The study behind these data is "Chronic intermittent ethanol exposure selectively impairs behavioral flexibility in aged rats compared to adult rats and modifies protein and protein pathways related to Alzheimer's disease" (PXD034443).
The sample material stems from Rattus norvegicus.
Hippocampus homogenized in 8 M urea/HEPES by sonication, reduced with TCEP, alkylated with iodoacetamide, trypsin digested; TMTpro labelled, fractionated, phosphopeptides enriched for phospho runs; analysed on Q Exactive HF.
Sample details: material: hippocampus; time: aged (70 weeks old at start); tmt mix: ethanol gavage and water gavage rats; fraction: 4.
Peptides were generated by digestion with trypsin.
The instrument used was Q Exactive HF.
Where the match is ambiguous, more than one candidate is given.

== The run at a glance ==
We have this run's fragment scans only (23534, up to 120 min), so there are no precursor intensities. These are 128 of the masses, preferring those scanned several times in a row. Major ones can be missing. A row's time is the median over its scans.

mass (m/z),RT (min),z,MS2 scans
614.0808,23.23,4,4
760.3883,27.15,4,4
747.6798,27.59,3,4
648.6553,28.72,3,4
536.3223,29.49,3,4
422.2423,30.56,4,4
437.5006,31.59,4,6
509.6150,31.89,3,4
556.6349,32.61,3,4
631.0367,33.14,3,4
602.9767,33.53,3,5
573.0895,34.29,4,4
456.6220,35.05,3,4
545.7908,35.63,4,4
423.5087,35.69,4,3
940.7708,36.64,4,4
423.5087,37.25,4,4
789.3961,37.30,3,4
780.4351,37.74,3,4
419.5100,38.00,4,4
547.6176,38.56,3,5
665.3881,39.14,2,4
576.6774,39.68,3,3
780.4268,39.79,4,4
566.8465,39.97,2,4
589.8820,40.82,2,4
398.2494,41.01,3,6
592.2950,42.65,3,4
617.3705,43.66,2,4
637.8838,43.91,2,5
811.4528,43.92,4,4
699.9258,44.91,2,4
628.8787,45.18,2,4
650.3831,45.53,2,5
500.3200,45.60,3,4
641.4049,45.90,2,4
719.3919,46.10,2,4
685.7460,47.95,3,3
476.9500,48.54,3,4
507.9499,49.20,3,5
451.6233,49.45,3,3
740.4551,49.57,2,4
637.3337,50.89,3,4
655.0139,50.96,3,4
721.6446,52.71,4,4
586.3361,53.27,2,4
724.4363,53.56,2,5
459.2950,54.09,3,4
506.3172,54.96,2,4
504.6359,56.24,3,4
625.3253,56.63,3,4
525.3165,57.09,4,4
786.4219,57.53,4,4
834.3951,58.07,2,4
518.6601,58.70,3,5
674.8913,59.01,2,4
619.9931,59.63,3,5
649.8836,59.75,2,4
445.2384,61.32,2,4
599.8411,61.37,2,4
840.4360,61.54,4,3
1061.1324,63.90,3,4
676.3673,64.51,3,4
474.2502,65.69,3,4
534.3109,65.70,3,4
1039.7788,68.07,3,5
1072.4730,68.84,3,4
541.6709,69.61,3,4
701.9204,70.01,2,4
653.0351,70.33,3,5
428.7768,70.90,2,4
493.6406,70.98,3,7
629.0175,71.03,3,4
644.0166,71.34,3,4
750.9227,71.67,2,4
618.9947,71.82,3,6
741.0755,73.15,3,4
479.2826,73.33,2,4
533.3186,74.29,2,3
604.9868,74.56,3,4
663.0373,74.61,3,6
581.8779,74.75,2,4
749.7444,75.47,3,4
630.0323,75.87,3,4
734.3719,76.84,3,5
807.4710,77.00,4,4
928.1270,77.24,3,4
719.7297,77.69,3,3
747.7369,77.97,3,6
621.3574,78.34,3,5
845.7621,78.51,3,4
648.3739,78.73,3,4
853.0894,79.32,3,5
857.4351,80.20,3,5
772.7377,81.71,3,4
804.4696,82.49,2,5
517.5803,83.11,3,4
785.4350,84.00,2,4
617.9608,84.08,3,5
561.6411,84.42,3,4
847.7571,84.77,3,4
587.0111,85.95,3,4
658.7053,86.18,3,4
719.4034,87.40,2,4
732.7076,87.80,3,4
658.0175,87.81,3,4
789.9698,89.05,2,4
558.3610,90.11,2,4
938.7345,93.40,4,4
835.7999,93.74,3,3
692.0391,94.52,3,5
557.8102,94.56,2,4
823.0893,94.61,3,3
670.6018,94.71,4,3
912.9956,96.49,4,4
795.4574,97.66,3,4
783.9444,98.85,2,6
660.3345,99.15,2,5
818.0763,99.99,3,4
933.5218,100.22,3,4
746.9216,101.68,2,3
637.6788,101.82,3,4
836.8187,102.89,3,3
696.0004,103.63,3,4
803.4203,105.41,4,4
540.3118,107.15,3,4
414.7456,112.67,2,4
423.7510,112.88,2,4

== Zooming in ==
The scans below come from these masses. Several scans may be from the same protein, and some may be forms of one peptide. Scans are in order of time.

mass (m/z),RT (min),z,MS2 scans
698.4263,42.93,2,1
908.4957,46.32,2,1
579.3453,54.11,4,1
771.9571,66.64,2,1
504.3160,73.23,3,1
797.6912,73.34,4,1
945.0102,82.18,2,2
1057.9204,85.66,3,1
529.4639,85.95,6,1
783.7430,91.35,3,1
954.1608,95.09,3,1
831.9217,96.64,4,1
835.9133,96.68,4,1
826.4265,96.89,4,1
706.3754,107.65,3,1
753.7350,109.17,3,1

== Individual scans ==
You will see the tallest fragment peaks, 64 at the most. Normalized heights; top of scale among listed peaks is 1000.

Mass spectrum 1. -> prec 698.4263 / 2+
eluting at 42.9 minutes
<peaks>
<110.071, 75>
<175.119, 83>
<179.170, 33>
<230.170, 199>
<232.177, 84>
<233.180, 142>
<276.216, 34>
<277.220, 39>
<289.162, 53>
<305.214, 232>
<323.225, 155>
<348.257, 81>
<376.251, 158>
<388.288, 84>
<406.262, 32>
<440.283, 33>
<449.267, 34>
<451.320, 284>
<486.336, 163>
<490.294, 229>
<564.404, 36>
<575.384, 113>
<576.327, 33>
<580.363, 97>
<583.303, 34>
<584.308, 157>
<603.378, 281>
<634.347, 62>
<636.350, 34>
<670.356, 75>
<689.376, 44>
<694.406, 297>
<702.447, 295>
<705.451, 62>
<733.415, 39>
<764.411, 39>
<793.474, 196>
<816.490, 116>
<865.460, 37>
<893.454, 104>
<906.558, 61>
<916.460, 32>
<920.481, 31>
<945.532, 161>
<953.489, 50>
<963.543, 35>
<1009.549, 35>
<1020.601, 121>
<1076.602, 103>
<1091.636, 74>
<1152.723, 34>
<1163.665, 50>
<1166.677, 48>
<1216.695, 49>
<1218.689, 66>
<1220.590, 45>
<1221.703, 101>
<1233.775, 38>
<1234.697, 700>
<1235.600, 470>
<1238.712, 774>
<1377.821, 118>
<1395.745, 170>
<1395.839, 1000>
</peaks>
Interpretation: [TMTpro]-ANIVNEK[TMTpro] (almost certain, 99%)
From: Sodium-dependent neutral amino acid transporter B(0)AT2 (Slc6a15, Q08469)
Peak annotations: [(305.214, "cleaved tag"), (348.257, "a1"), (376.251, "b1"), (451.320, "y1"), (490.294, "b2"), (575.384, "a3"), (580.363, "y2"), (603.378, "b3"), (694.406, "y3"), (702.447, "b4"), (793.474, "y4"), (816.490, "b5"), (906.558, "y5"), (945.532, "b6"), (1020.601, "y6"), (1395.839, "precursor")]

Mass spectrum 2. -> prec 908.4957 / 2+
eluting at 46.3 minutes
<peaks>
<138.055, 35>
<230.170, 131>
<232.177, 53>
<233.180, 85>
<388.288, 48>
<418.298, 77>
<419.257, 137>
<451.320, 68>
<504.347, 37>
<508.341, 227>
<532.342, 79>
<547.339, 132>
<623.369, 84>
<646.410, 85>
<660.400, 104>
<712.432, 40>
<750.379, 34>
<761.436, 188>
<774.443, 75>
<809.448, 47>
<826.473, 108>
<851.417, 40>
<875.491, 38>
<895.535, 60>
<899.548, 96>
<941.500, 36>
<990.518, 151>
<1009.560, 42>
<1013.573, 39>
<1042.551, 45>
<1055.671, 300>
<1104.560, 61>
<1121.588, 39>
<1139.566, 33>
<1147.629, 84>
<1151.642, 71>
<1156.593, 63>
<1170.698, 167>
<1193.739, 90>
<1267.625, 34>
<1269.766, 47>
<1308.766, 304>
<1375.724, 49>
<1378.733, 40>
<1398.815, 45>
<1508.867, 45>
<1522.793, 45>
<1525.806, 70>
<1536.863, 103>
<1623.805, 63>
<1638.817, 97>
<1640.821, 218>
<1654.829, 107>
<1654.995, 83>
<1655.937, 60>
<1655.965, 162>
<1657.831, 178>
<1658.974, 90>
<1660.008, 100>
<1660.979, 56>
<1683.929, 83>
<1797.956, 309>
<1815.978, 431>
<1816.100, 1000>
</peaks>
Interpretation: [TMTpro]-NLQNTDNK[TMTpro]FN (almost certain, 99%)
From: BAG family molecular chaperone regulator 2 (Bag2, B0BN74)
Peak annotations: [(419.257, "b1"), (504.347, "a2"), (532.342, "b2"), (660.400, "b3"), (712.432, "y3"), (774.443, "b4"), (809.448, "y4-17"), (826.473, "y4"), (875.491, "b5"), (941.500, "y5"), (990.518, "b6"), (1042.551, "y6"), (1104.560, "b7"), (1139.566, "y7-17"), (1156.593, "y7"), (1267.625, "y8-17"), (1508.867, "a8"), (1536.863, "b8"), (1655.937, "a9"), (1683.929, "b9"), (1815.978, "precursor")]

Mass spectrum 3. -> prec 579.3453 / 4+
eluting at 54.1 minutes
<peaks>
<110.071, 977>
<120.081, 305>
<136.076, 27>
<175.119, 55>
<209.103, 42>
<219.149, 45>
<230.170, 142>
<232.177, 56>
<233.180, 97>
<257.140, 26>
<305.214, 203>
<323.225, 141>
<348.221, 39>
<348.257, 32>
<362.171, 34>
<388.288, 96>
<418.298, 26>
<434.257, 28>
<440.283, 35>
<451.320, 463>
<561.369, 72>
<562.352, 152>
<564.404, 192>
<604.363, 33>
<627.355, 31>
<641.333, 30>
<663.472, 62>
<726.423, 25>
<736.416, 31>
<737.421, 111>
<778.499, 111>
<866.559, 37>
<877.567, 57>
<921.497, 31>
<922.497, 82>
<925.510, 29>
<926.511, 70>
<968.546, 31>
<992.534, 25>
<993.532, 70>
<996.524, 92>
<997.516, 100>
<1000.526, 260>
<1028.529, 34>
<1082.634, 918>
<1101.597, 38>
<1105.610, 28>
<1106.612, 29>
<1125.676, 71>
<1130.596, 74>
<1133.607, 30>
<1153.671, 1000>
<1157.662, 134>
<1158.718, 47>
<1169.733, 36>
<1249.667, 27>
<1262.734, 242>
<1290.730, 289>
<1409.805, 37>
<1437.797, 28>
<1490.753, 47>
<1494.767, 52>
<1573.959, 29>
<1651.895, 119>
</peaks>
Interpretation: [TMTpro]-EK[TMTpro]TDAHFVDVIK[TMTpro] (almost certain, 99%)
From: Adenylate cyclase type 9 (Adcy9, M0R5U4)
Peak annotations: [(110.071, "H immonium"), (120.081, "F immonium"), (209.103, "internal AH"), (305.214, "cleaved tag"), (362.171, "internal FVD"), (434.257, "b1"), (451.320, "y1"), (564.404, "y2"), (663.472, "y3"), (778.499, "y4"), (866.559, "b2"), (877.567, "y5"), (1082.634, "b4"), (1125.676, "a5"), (1153.671, "b5"), (1262.734, "a6"), (1290.730, "b6"), (1409.805, "a7"), (1437.797, "b7"), (1651.895, "b9")]

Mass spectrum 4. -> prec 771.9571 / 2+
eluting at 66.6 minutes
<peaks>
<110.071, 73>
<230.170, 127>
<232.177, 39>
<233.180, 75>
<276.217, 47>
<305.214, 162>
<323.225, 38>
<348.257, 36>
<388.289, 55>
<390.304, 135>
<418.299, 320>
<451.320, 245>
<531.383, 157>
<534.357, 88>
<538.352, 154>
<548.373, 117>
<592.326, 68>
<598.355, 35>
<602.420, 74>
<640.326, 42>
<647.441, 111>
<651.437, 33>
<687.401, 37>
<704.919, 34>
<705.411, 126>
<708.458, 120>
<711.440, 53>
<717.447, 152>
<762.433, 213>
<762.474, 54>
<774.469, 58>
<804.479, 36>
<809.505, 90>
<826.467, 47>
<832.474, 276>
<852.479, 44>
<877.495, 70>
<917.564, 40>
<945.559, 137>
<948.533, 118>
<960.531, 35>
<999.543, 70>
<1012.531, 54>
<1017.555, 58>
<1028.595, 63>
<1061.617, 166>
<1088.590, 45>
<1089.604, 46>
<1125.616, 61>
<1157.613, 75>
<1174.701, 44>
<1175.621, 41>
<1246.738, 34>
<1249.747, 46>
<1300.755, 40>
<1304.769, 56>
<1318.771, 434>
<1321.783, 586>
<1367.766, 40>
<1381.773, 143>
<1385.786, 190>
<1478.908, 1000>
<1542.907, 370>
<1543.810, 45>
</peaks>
Interpretation: [TMTpro]-IIADDLM[Oxidation]K[TMTpro] (almost certain, 99%)
From: Adenylate cyclase type 9 (Adcy9, M0R5U4)
Peak annotations: [(305.214, "cleaved tag"), (390.304, "a1"), (418.299, "b1"), (451.320, "y1"), (531.383, "b2"), (534.357, "y2-64"), (598.355, "y2"), (602.420, "b3"), (647.441, "y3-64"), (711.440, "y3"), (717.447, "b4"), (762.474, "y4-64"), (804.479, "a5"), (826.467, "y4"), (832.474, "b5"), (877.495, "y5-64"), (917.564, "a6"), (945.559, "b6"), (948.533, "y6-64"), (1012.531, "y6"), (1028.595, "b7-64"), (1061.617, "y7-64"), (1125.616, "y7"), (1542.907, "precursor")]

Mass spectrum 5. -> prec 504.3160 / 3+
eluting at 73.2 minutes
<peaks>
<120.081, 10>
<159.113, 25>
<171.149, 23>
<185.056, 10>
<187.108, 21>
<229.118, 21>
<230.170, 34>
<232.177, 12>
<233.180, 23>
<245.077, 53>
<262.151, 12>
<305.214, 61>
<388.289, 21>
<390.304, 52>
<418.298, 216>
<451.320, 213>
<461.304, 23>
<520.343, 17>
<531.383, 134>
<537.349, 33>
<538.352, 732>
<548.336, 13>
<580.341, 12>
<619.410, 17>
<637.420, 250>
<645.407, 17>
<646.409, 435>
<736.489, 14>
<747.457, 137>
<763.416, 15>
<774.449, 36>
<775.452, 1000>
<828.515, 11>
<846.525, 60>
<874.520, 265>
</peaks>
Interpretation: [TMTpro]-IIDEVVSK[TMTpro] (almost certain, 99%)
From: BAG family molecular chaperone regulator 2 (Bag2, B0BN74)
Peak annotations: [(159.113, "internal VS-28"), (187.108, "internal VS"), (229.118, "internal ID"), (245.077, "internal DE"), (305.214, "cleaved tag"), (390.304, "a1"), (418.298, "b1"), (451.320, "y1"), (520.343, "y2-18"), (531.383, "b2"), (538.352, "y2"), (619.410, "y3-18"), (637.420, "y3"), (646.409, "b3"), (736.489, "y4"), (747.457, "a4"), (775.452, "b4"), (846.525, "a5"), (874.520, "b5")]

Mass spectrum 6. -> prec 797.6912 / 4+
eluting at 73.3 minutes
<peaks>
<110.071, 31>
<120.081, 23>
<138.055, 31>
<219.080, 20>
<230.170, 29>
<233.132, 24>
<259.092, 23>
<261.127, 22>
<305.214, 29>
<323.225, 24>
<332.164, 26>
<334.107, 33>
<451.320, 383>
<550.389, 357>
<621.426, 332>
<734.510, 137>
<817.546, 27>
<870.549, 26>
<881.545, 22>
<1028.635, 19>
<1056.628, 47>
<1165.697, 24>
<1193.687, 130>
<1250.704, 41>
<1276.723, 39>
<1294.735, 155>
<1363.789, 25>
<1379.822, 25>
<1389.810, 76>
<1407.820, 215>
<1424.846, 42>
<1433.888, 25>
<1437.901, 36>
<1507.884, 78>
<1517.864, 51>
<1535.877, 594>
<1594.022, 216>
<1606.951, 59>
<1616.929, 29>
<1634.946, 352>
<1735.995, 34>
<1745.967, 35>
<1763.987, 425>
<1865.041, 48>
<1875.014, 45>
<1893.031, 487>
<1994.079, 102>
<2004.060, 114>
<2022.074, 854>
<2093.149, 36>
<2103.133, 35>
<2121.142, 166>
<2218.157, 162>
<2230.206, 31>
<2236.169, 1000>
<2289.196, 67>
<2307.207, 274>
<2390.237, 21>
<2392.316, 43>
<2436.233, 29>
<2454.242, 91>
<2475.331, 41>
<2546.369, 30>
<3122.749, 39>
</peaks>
Interpretation: [TMTpro]-RPIAQWHTLQVEEEVDAM[Oxidation]LAVK[TMTpro] (almost certain, 99%)
From: Synaptotagmin-1 (Syt1, P21707)
Peak annotations: [(110.071, "H immonium"), (219.080, "internal AM[Oxidation]"), (233.132, "internal M[Oxidation]L-28"), (259.092, "internal EE"), (261.127, "internal M[Oxidation]L"), (305.214, "cleaved tag"), (332.164, "internal AM[Oxidation]L"), (334.107, "internal DAM[Oxidation]"), (451.320, "y1"), (550.389, "y2"), (621.426, "y3"), (734.510, "y4"), (817.546, "y5-64"), (870.549, "b5"), (881.545, "y5"), (1028.635, "a6"), (1056.628, "b6"), (1165.697, "a7"), (1193.687, "b7"), (1276.723, "b8-18"), (1294.735, "b8"), (1379.822, "a9"), (1389.810, "b9-18"), (1407.820, "b9"), (1507.884, "a10"), (1517.864, "b10-18"), (1535.877, "b10"), (1606.951, "a11"), (1616.929, "b11-18"), (1634.946, "b11"), (1735.995, "a12"), (1745.967, "b12-18"), (1763.987, "b12"), (1865.041, "a13"), (1875.014, "b13-18"), (1893.031, "b13"), (1994.079, "a14"), (2004.060, "b14-18"), (2022.074, "b14"), (2093.149, "a15"), (2103.133, "b15-18"), (2121.142, "b15"), (2218.157, "b16-18"), (2236.169, "b16"), (2289.196, "b17-18"), (2307.207, "b17"), (2390.237, "b18-64"), (2436.233, "b18-18"), (2454.242, "b18")]

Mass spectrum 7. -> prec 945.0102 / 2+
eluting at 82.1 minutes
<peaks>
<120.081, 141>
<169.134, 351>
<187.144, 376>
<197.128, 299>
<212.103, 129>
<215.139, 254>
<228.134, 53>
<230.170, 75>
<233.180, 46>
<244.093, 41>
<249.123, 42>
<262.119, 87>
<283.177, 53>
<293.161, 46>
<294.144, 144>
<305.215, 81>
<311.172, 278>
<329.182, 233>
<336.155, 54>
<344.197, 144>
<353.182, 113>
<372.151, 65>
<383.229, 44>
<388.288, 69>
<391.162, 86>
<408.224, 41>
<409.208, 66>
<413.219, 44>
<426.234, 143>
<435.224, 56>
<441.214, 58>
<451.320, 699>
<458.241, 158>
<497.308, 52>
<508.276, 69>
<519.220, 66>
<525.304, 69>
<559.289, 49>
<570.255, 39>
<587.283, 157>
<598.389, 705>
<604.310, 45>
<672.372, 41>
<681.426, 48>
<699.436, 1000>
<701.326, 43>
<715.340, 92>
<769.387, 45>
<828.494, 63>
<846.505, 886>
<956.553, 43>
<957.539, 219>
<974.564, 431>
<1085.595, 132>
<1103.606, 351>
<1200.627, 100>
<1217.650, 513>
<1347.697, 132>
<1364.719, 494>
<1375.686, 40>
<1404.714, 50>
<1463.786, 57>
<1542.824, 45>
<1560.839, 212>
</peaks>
Interpretation: TLNPVFNEQFTFK[TMTpro] (almost certain, 99%)
From: Synaptotagmin-1 (Syt1, P21707)
Peak annotations: [(120.081, "F immonium"), (187.144, "a2"), (197.128, "b2-18"), (212.103, "internal NP"), (215.139, "b2"), (228.134, "internal LN"), (244.093, "internal NE"), (249.123, "internal FT"), (262.119, "internal FN"), (305.215, "cleaved tag"), (311.172, "b3-18"), (329.182, "b3"), (344.197, "internal PVF"), (372.151, "internal NEQ"), (391.162, "internal FNE"), (408.224, "b4-18"), (409.208, "b4-17"), (426.234, "b4"), (451.320, "y1"), (458.241, "internal NPVF"), (497.308, "a5"), (508.276, "b5-17"), (519.220, "internal FNEQ"), (525.304, "b5"), (587.283, "internal PVFNE"), (598.389, "y2"), (672.372, "b6"), (681.426, "y3-18"), (699.436, "y3"), (715.340, "internal PVFNEQ"), (769.387, "b7-17"), (828.494, "y4-18"), (846.505, "y4"), (956.553, "y5-18"), (957.539, "y5-17"), (974.564, "y5"), (1085.595, "y6-18"), (1103.606, "y6"), (1200.627, "y7-17"), (1217.650, "y7"), (1347.697, "y8-17"), (1364.719, "y8"), (1463.786, "y9"), (1542.824, "y10-18"), (1560.839, "y10")]

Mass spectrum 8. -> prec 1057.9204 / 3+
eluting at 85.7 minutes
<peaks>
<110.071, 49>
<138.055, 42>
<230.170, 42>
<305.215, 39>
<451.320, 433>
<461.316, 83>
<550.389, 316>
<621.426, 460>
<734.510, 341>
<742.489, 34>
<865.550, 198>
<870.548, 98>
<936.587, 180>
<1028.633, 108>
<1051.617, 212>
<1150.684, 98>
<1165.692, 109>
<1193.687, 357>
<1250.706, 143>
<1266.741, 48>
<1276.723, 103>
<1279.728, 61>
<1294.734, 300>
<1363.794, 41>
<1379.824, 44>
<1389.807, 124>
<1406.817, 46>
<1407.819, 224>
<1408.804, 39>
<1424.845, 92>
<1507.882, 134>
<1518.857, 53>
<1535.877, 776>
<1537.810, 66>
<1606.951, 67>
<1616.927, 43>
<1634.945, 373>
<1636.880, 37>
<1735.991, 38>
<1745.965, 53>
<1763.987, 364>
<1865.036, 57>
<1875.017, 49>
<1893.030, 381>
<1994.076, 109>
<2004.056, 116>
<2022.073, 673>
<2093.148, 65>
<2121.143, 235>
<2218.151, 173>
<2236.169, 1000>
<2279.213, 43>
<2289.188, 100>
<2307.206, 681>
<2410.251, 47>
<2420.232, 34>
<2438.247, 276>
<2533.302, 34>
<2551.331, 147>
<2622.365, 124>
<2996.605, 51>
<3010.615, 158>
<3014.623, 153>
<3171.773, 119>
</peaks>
Compared with scan 6, the neutral mass is about 16.00 Da lighter. Recurring here: that scan's b14, b15, b16, b17, y1, y2, y3 and y4. Moved by the same mass: scan 6's b18 to 2438.247, y5 to 865.550.
Interpretation: [TMTpro]-RPIAQWHTLQVEEEVDAMLAVK[TMTpro] (almost certain, 99%)
From: Synaptotagmin-1 (Syt1, P21707)
Peak annotations: [(110.071, "H immonium"), (305.215, "cleaved tag"), (451.320, "y1"), (461.316, "b1"), (550.389, "y2"), (621.426, "y3"), (734.510, "y4"), (742.489, "b4"), (865.550, "y5"), (870.548, "b5"), (936.587, "y6"), (1051.617, "y7"), (1150.684, "y8"), (1165.692, "a7"), (1193.687, "b7"), (1266.741, "a8"), (1276.723, "b8-18"), (1279.728, "y9"), (1294.734, "b8"), (1379.824, "a9"), (1389.807, "b9-18"), (1407.819, "b9"), (1507.882, "a10"), (1518.857, "b10-17"), (1535.877, "b10"), (1537.810, "y11"), (1606.951, "a11"), (1616.927, "b11-18"), (1634.945, "b11"), (1636.880, "y12"), (1735.991, "a12"), (1745.965, "b12-18"), (1763.987, "b12"), (1865.036, "a13"), (1875.017, "b13-18"), (1893.030, "b13"), (1994.076, "a14"), (2004.056, "b14-18"), (2022.073, "b14"), (2093.148, "a15"), (2121.143, "b15"), (2218.151, "b16-18"), (2236.169, "b16"), (2279.213, "a17"), (2289.188, "b17-18"), (2307.206, "b17"), (2410.251, "a18"), (2420.232, "b18-18"), (2438.247, "b18"), (2533.302, "b19-18"), (2551.331, "b19"), (2622.365, "b20")]

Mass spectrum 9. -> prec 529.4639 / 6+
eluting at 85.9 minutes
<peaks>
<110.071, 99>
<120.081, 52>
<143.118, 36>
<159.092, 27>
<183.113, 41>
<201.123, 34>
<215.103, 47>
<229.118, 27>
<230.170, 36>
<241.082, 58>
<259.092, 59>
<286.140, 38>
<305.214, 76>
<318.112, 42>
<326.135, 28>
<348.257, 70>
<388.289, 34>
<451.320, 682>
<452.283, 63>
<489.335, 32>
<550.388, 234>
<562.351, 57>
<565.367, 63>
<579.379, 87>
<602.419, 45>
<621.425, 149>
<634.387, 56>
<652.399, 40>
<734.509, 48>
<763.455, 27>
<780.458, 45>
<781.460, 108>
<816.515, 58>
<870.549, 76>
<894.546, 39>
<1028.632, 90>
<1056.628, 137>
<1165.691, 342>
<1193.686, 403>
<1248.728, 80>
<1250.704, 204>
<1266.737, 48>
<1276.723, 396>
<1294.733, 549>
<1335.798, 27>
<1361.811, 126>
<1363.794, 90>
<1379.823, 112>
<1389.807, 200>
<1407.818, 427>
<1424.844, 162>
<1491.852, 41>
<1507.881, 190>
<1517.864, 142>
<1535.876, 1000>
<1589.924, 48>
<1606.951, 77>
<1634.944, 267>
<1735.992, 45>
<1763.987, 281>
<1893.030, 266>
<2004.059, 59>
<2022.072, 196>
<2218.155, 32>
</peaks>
The same neutral mass as scan 8, at another charge and at about the same time. The peaks in common include scan 8's b11, b12, b13, b14, y1, y2, y3 and y4.
Interpretation: [TMTpro]-RPIAQWHTLQVEEEVDAMLAVK[TMTpro] (almost certain, 99%)
From: Synaptotagmin-1 (Syt1, P21707)
Peak annotations: [(110.071, "H immonium"), (159.092, "W immonium"), (201.123, "internal VE-28"), (215.103, "internal VD"), (229.118, "internal VE"), (241.082, "internal EE-18"), (259.092, "internal EE"), (286.140, "internal VDA"), (305.214, "cleaved tag"), (318.112, "internal DAM"), (451.320, "y1"), (550.388, "y2"), (621.425, "y3"), (734.509, "y4"), (870.549, "b5"), (1028.632, "a6"), (1056.628, "b6"), (1165.691, "a7"), (1193.686, "b7"), (1266.737, "a8"), (1276.723, "b8-18"), (1294.733, "b8"), (1379.823, "a9"), (1389.807, "b9-18"), (1407.818, "b9"), (1507.881, "a10"), (1517.864, "b10-18"), (1535.876, "b10"), (1606.951, "a11"), (1634.944, "b11"), (1735.992, "a12"), (1763.987, "b12"), (1893.030, "b13"), (2004.059, "b14-18"), (2022.072, "b14"), (2218.155, "b16-18")]

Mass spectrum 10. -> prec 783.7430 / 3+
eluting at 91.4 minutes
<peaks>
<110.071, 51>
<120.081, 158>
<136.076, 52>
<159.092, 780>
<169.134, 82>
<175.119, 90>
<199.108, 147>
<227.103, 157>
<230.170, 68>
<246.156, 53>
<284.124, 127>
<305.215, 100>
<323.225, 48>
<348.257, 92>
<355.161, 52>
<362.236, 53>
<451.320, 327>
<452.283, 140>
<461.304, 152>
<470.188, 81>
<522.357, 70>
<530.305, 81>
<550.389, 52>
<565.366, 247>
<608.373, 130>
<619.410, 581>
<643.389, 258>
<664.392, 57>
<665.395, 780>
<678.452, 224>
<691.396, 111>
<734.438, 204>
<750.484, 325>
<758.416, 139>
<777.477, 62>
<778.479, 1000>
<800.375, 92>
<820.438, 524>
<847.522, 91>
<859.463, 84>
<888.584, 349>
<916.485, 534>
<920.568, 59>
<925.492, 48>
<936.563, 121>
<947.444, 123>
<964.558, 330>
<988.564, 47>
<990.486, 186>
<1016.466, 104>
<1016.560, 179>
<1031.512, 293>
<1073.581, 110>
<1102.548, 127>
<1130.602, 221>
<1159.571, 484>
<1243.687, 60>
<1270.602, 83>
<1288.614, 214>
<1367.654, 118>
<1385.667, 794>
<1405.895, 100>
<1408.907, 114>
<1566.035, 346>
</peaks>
Interpretation: [TMTpro]-GVFGIWPEGADGTDINAVAR (almost certain, 99%)
From: EMAP like 2 (Eml2, A0A8L2QPN8)
Peak annotations: [(120.081, "F immonium"), (159.092, "W immonium"), (175.119, "y1"), (199.108, "internal PE-28"), (227.103, "internal PE"), (246.156, "y2"), (284.124, "internal PEG"), (305.215, "cleaved tag"), (355.161, "internal PEGA"), (362.236, "b1"), (461.304, "b2"), (470.188, "internal PEGAD"), (530.305, "y5"), (608.373, "b3"), (643.389, "y6"), (665.395, "b4"), (750.484, "a5"), (758.416, "y7"), (778.479, "b5"), (859.463, "y8"), (916.485, "y9"), (936.563, "a6"), (964.558, "b6"), (1031.512, "y10"), (1102.548, "y11"), (1159.571, "y12"), (1270.602, "y13-18"), (1288.614, "y13"), (1367.654, "y14-18"), (1385.667, "y14")]

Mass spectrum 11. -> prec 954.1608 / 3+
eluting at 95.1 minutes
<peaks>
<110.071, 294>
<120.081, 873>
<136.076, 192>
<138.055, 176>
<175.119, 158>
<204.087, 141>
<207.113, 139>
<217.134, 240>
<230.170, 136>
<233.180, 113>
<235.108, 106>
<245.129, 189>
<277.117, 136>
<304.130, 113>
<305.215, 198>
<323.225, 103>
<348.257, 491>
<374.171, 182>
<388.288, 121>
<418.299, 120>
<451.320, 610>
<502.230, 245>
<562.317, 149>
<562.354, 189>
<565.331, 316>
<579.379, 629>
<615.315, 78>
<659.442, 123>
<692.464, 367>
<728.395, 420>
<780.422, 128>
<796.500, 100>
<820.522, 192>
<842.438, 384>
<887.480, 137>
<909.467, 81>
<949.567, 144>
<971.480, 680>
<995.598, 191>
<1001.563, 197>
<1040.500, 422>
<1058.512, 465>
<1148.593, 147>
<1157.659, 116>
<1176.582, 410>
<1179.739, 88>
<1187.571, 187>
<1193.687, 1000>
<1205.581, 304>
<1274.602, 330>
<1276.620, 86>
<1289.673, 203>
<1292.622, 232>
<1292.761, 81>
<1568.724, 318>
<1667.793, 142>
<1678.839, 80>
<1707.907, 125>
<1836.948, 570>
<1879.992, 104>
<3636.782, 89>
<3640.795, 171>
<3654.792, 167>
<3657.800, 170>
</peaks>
Interpretation: [TMTpro]-PYYNESFSFEVPFEQIQK[TMTpro] (almost certain, 99%)
From: Synaptotagmin-1 (Syt1, P21707)
Peak annotations: [(120.081, "F immonium"), (136.076, "Y immonium"), (207.113, "internal SF-28"), (217.134, "internal PF-28"), (235.108, "internal SF"), (245.129, "internal PF"), (277.117, "internal FE"), (305.215, "cleaved tag"), (374.171, "internal PFE"), (451.320, "y1"), (502.230, "internal PFEQ"), (562.354, "y2-17"), (565.331, "b2"), (579.379, "y2"), (615.315, "internal PFEQI"), (692.464, "y3"), (728.395, "b3"), (820.522, "y4"), (842.438, "b4"), (949.567, "y5"), (971.480, "b5"), (1040.500, "b6-18"), (1058.512, "b6"), (1187.571, "b7-18"), (1193.687, "y7"), (1205.581, "b7"), (1274.602, "b8-18"), (1292.622, "b8"), (1292.761, "y8"), (1568.724, "b10"), (1667.793, "b11")]

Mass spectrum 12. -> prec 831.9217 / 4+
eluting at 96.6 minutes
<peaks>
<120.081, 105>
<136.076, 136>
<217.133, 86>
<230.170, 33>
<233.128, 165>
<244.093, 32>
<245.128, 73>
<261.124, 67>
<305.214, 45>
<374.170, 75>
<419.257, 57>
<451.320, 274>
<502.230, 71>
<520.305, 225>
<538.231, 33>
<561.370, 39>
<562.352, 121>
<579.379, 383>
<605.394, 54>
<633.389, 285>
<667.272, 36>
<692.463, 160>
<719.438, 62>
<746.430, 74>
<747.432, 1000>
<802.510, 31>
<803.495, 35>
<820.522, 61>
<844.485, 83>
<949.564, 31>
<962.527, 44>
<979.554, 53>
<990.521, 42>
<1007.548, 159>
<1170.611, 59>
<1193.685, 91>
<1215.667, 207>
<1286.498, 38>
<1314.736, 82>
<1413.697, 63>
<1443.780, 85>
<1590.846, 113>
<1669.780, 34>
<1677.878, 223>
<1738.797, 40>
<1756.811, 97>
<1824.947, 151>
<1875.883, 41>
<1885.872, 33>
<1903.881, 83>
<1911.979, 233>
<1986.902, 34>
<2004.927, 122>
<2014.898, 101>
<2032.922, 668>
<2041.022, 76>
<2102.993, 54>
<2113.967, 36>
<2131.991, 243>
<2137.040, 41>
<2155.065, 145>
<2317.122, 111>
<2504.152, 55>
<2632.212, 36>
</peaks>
Against scan 11, the neutral mass is about 464.20 Da heavier. Shared peaks include scan 11's y1, y2, y3, y4, y5 and y7. Moved by the same mass: scan 11's b10 to 2032.922 (b14 here), b11 to 2131.991 (b15 here).
Interpretation: [TMTpro]-NTLNPYYNESFSFEVPFEQIQK[TMTpro] with a sodium ion in place of a proton (+21.982 Da); the site is not settled (highly likely, 90%)
From: Synaptotagmin-1 (Syt1, P21707)
Peak annotations: [(120.081, "F immonium"), (136.076, "Y immonium"), (217.133, "internal PF-28"), (233.128, "internal PY-28"), (244.093, "internal NE"), (245.128, "internal PF"), (261.124, "internal PY"), (305.214, "cleaved tag"), (374.170, "internal PFE"), (419.257, "b1"), (451.320, "y1"), (502.230, "internal PFEQ"), (520.305, "b2"), (538.231, "internal NPYY"), (561.370, "y2-18"), (562.352, "y2-17"), (579.379, "y2"), (605.394, "a3"), (633.389, "b3"), (667.272, "internal PYYNE"), (692.463, "y3"), (719.438, "a4"), (747.432, "b4"), (802.510, "y4-18"), (803.495, "y4-17"), (820.522, "y4"), (844.485, "b5"), (949.564, "y5"), (979.554, "a6"), (990.521, "b6-17"), (1007.548, "b6"), (1170.611, "b7"), (1193.685, "y7"), (1413.697, "b9"), (1443.780, "y9"), (1590.846, "y10"), (1677.878, "y11"), (1824.947, "y12"), (1911.979, "y13"), (2004.927, "a14"), (2014.898, "b14-18"), (2032.922, "b14"), (2041.022, "y14"), (2113.967, "b15-18"), (2131.991, "b15"), (2137.040, "y15-18"), (2155.065, "y15")]

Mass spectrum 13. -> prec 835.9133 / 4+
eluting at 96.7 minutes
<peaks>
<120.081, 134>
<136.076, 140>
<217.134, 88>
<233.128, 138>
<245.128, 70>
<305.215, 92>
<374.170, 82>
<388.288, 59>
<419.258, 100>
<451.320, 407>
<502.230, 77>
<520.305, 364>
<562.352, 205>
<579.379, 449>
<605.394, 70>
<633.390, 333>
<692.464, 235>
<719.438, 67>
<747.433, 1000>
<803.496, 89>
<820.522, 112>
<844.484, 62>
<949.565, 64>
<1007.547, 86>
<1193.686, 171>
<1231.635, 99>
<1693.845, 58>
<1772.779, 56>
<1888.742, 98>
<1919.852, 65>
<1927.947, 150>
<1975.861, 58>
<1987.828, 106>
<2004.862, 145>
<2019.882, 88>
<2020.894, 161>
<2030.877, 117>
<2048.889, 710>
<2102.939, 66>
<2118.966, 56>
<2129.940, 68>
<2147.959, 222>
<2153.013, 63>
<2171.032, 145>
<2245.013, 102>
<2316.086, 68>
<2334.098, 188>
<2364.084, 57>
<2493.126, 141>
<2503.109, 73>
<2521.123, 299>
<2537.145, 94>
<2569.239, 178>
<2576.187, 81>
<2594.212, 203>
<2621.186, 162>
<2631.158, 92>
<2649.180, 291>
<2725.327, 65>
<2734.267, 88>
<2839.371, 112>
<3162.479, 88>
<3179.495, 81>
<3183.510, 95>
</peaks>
Interpretation: not identified

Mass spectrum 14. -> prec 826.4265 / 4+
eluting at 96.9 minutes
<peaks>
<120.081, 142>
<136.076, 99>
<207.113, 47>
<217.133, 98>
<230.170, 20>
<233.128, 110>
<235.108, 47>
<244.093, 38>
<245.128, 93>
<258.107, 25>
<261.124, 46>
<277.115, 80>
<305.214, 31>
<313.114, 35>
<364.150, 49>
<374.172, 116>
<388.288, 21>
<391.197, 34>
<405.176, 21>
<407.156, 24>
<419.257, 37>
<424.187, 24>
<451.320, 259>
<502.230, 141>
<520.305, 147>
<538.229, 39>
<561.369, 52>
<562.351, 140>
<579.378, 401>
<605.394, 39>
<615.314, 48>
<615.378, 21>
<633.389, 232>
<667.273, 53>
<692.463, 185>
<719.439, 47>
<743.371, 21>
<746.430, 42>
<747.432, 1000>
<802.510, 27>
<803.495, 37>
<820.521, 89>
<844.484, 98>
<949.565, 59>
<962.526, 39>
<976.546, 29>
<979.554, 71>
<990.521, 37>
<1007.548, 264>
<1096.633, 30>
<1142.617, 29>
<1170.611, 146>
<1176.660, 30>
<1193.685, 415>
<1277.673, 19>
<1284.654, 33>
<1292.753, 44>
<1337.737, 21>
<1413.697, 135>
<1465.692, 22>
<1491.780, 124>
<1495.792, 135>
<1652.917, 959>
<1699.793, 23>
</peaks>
Relative to scan 12, the neutral mass is about 21.98 Da lighter. Recurring here: scan 12's b7, b9, y1, y2, y3, y4, y5 and y7.
Interpretation: [TMTpro]-NTLNPYYNESFSFEVPFEQIQK[TMTpro] (almost certain, 99%)
From: Synaptotagmin-1 (Syt1, P21707)
Peak annotations: [(120.081, "F immonium"), (136.076, "Y immonium"), (207.113, "internal SF-28"), (217.133, "internal PF-28"), (233.128, "internal PY-28"), (235.108, "internal SF"), (244.093, "internal NE"), (245.128, "internal PF"), (258.107, "internal EQ"), (261.124, "internal PY"), (305.214, "cleaved tag"), (364.150, "internal ESF"), (374.172, "internal PFE"), (405.176, "internal FEQ"), (407.156, "internal YNE"), (419.257, "b1"), (424.187, "internal PYY"), (451.320, "y1"), (502.230, "internal PFEQ"), (520.305, "b2"), (538.229, "internal NPYY"), (561.369, "y2-18"), (562.351, "y2-17"), (579.378, "y2"), (605.394, "a3"), (615.314, "internal PFEQI"), (615.378, "b3-18"), (633.389, "b3"), (667.273, "internal PYYNE"), (692.463, "y3"), (719.439, "a4"), (743.371, "internal PFEQIQ"), (747.432, "b4"), (802.510, "y4-18"), (803.495, "y4-17"), (820.521, "y4"), (844.484, "b5"), (949.565, "y5"), (979.554, "a6"), (990.521, "b6-17"), (1007.548, "b6"), (1096.633, "y6"), (1142.617, "a7"), (1170.611, "b7"), (1176.660, "y7-17"), (1193.685, "y7"), (1284.654, "b8"), (1292.753, "y8"), (1413.697, "b9")]

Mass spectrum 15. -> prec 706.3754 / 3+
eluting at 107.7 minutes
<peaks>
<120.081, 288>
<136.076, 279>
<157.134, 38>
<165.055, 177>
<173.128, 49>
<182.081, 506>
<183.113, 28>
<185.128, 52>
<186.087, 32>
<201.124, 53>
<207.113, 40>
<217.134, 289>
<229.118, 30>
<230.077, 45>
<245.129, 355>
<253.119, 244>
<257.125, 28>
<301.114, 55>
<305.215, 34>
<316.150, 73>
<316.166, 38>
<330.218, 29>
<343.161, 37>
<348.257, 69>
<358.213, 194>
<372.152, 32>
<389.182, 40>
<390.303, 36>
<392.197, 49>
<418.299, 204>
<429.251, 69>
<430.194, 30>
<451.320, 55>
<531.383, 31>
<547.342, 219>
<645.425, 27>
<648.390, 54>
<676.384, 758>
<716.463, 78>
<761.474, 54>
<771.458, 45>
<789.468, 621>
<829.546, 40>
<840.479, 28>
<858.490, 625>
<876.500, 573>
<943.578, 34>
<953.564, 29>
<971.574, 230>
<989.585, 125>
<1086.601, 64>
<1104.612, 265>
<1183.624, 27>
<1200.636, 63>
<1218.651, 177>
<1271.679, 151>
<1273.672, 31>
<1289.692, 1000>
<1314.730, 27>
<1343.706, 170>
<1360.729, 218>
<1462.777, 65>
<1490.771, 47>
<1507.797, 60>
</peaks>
Interpretation: [TMTpro]-IEELSLDNAAFPFLAY (almost certain, 99%)
From: Transferrin receptor protein 1 (Tfrc, Q99376)
Peak annotations: [(120.081, "F immonium"), (136.076, "Y immonium"), (157.134, "internal LA-28"), (173.128, "internal LS-28"), (182.081, "y1"), (183.113, "internal LS-18"), (185.128, "internal LA"), (186.087, "internal NA"), (201.124, "internal LS"), (217.134, "internal FP-28"), (229.118, "internal LD"), (230.077, "internal DN"), (245.129, "internal FP"), (253.119, "y2"), (257.125, "internal NAA"), (301.114, "internal DNA"), (305.215, "cleaved tag"), (316.150, "internal SLD"), (316.166, "internal AFP"), (343.161, "internal LDN"), (358.213, "internal PFL"), (372.152, "internal DNAA"), (390.303, "a1"), (392.197, "internal FPF"), (418.299, "b1"), (429.251, "internal PFLA"), (430.194, "internal SLDN"), (547.342, "b2"), (648.390, "a3"), (676.384, "b3"), (761.474, "a4"), (771.458, "b4-18"), (789.468, "b4"), (858.490, "b5-18"), (876.500, "b5"), (971.574, "b6-18"), (989.585, "b6"), (1086.601, "b7-18"), (1104.612, "b7"), (1200.636, "b8-18"), (1218.651, "b8"), (1271.679, "b9-18"), (1289.692, "b9"), (1343.706, "b10-17"), (1360.729, "b10"), (1490.771, "b11-17"), (1507.797, "b11")]

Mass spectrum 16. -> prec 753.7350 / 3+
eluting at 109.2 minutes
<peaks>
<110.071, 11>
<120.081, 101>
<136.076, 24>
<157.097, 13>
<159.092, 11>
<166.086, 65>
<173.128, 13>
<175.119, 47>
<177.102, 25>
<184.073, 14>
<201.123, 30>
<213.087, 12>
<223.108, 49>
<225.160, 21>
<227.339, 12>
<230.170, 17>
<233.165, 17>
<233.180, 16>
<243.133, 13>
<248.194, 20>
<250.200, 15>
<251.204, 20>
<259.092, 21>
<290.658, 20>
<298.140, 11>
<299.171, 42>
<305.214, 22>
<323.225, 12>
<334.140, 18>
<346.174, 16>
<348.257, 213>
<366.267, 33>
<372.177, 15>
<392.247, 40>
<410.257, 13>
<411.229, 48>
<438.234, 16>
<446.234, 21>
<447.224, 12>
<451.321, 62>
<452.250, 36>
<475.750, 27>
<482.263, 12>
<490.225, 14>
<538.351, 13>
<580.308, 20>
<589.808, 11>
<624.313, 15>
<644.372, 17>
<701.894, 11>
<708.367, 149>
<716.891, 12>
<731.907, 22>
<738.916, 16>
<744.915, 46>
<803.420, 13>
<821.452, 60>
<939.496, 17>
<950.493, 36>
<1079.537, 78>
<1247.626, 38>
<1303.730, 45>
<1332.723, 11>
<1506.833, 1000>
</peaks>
Interpretation: [TMTpro]-M[Oxidation]QQIEEVSILFADIVGF (almost certain, 99%)
From: Adenylate cyclase type 9 (Adcy9, M0R5U4)
Peak annotations: [(120.081, "F immonium"), (166.086, "y1"), (223.108, "y2"), (305.214, "cleaved tag"), (334.140, "internal FAD"), (372.177, "internal IEE"), (447.224, "internal LFAD"), (452.250, "b1"), (580.308, "b2"), (644.372, "b3-64"), (708.367, "b3"), (821.452, "b4"), (950.493, "b5"), (1079.537, "b6"), (1247.626, "b8-18")]

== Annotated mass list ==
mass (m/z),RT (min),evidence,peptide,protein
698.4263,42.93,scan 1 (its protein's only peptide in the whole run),[TMTpro]-ANIVNEK[TMTpro],Slc6a15 (rests on one peptide)
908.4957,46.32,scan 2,[TMTpro]-NLQNTDNK[TMTpro]FN,Bag2
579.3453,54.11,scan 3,[TMTpro]-EK[TMTpro]TDAHFVDVIK[TMTpro],Adcy9
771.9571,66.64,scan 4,[TMTpro]-IIADDLM[Oxidation]K[TMTpro],Adcy9
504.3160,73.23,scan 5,[TMTpro]-IIDEVVSK[TMTpro],Bag2
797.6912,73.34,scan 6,[TMTpro]-RPIAQWHTLQVEEEVDAM[Oxidation]LAVK[TMTpro],Syt1
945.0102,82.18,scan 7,TLNPVFNEQFTFK[TMTpro],Syt1
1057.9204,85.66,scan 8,[TMTpro]-RPIAQWHTLQVEEEVDAMLAVK[TMTpro],Syt1
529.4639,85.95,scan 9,[TMTpro]-RPIAQWHTLQVEEEVDAMLAVK[TMTpro],Syt1
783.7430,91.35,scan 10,[TMTpro]-GVFGIWPEGADGTDINAVAR,Eml2
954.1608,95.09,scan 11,[TMTpro]-PYYNESFSFEVPFEQIQK[TMTpro],Syt1
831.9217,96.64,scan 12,[TMTpro]-NTLNPYYNESFSFEVPFEQIQK[TMTpro] + a sodium ion in place of a proton (+21.982 Da) (site open),Syt1
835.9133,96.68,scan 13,not assigned,-
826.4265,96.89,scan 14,[TMTpro]-NTLNPYYNESFSFEVPFEQIQK[TMTpro],Syt1
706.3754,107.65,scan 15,[TMTpro]-IEELSLDNAAFPFLAY,Tfrc
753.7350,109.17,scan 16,[TMTpro]-M[Oxidation]QQIEEVSILFADIVGF,Adcy9

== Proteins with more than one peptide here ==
- Scans 2 and 5: 2 peptides of BAG family molecular chaperone regulator 2 (Bag2, B0BN74). These scans cover residues 116-123 and 201-210 of its 210 residues.
- Scans 3, 4 and 16: 3 peptides of Adenylate cyclase type 9 (Adcy9, M0R5U4). These scans cover residues 341-348, 387-403 and 741-752 of its 1373 residues.
- Scans 6, 7, 8, 9, 11, 12 and 14: 4 peptides of Synaptotagmin-1 (Syt1, P21707). These scans cover residues 201-213, 333-354 and 399-420 of its 421 residues.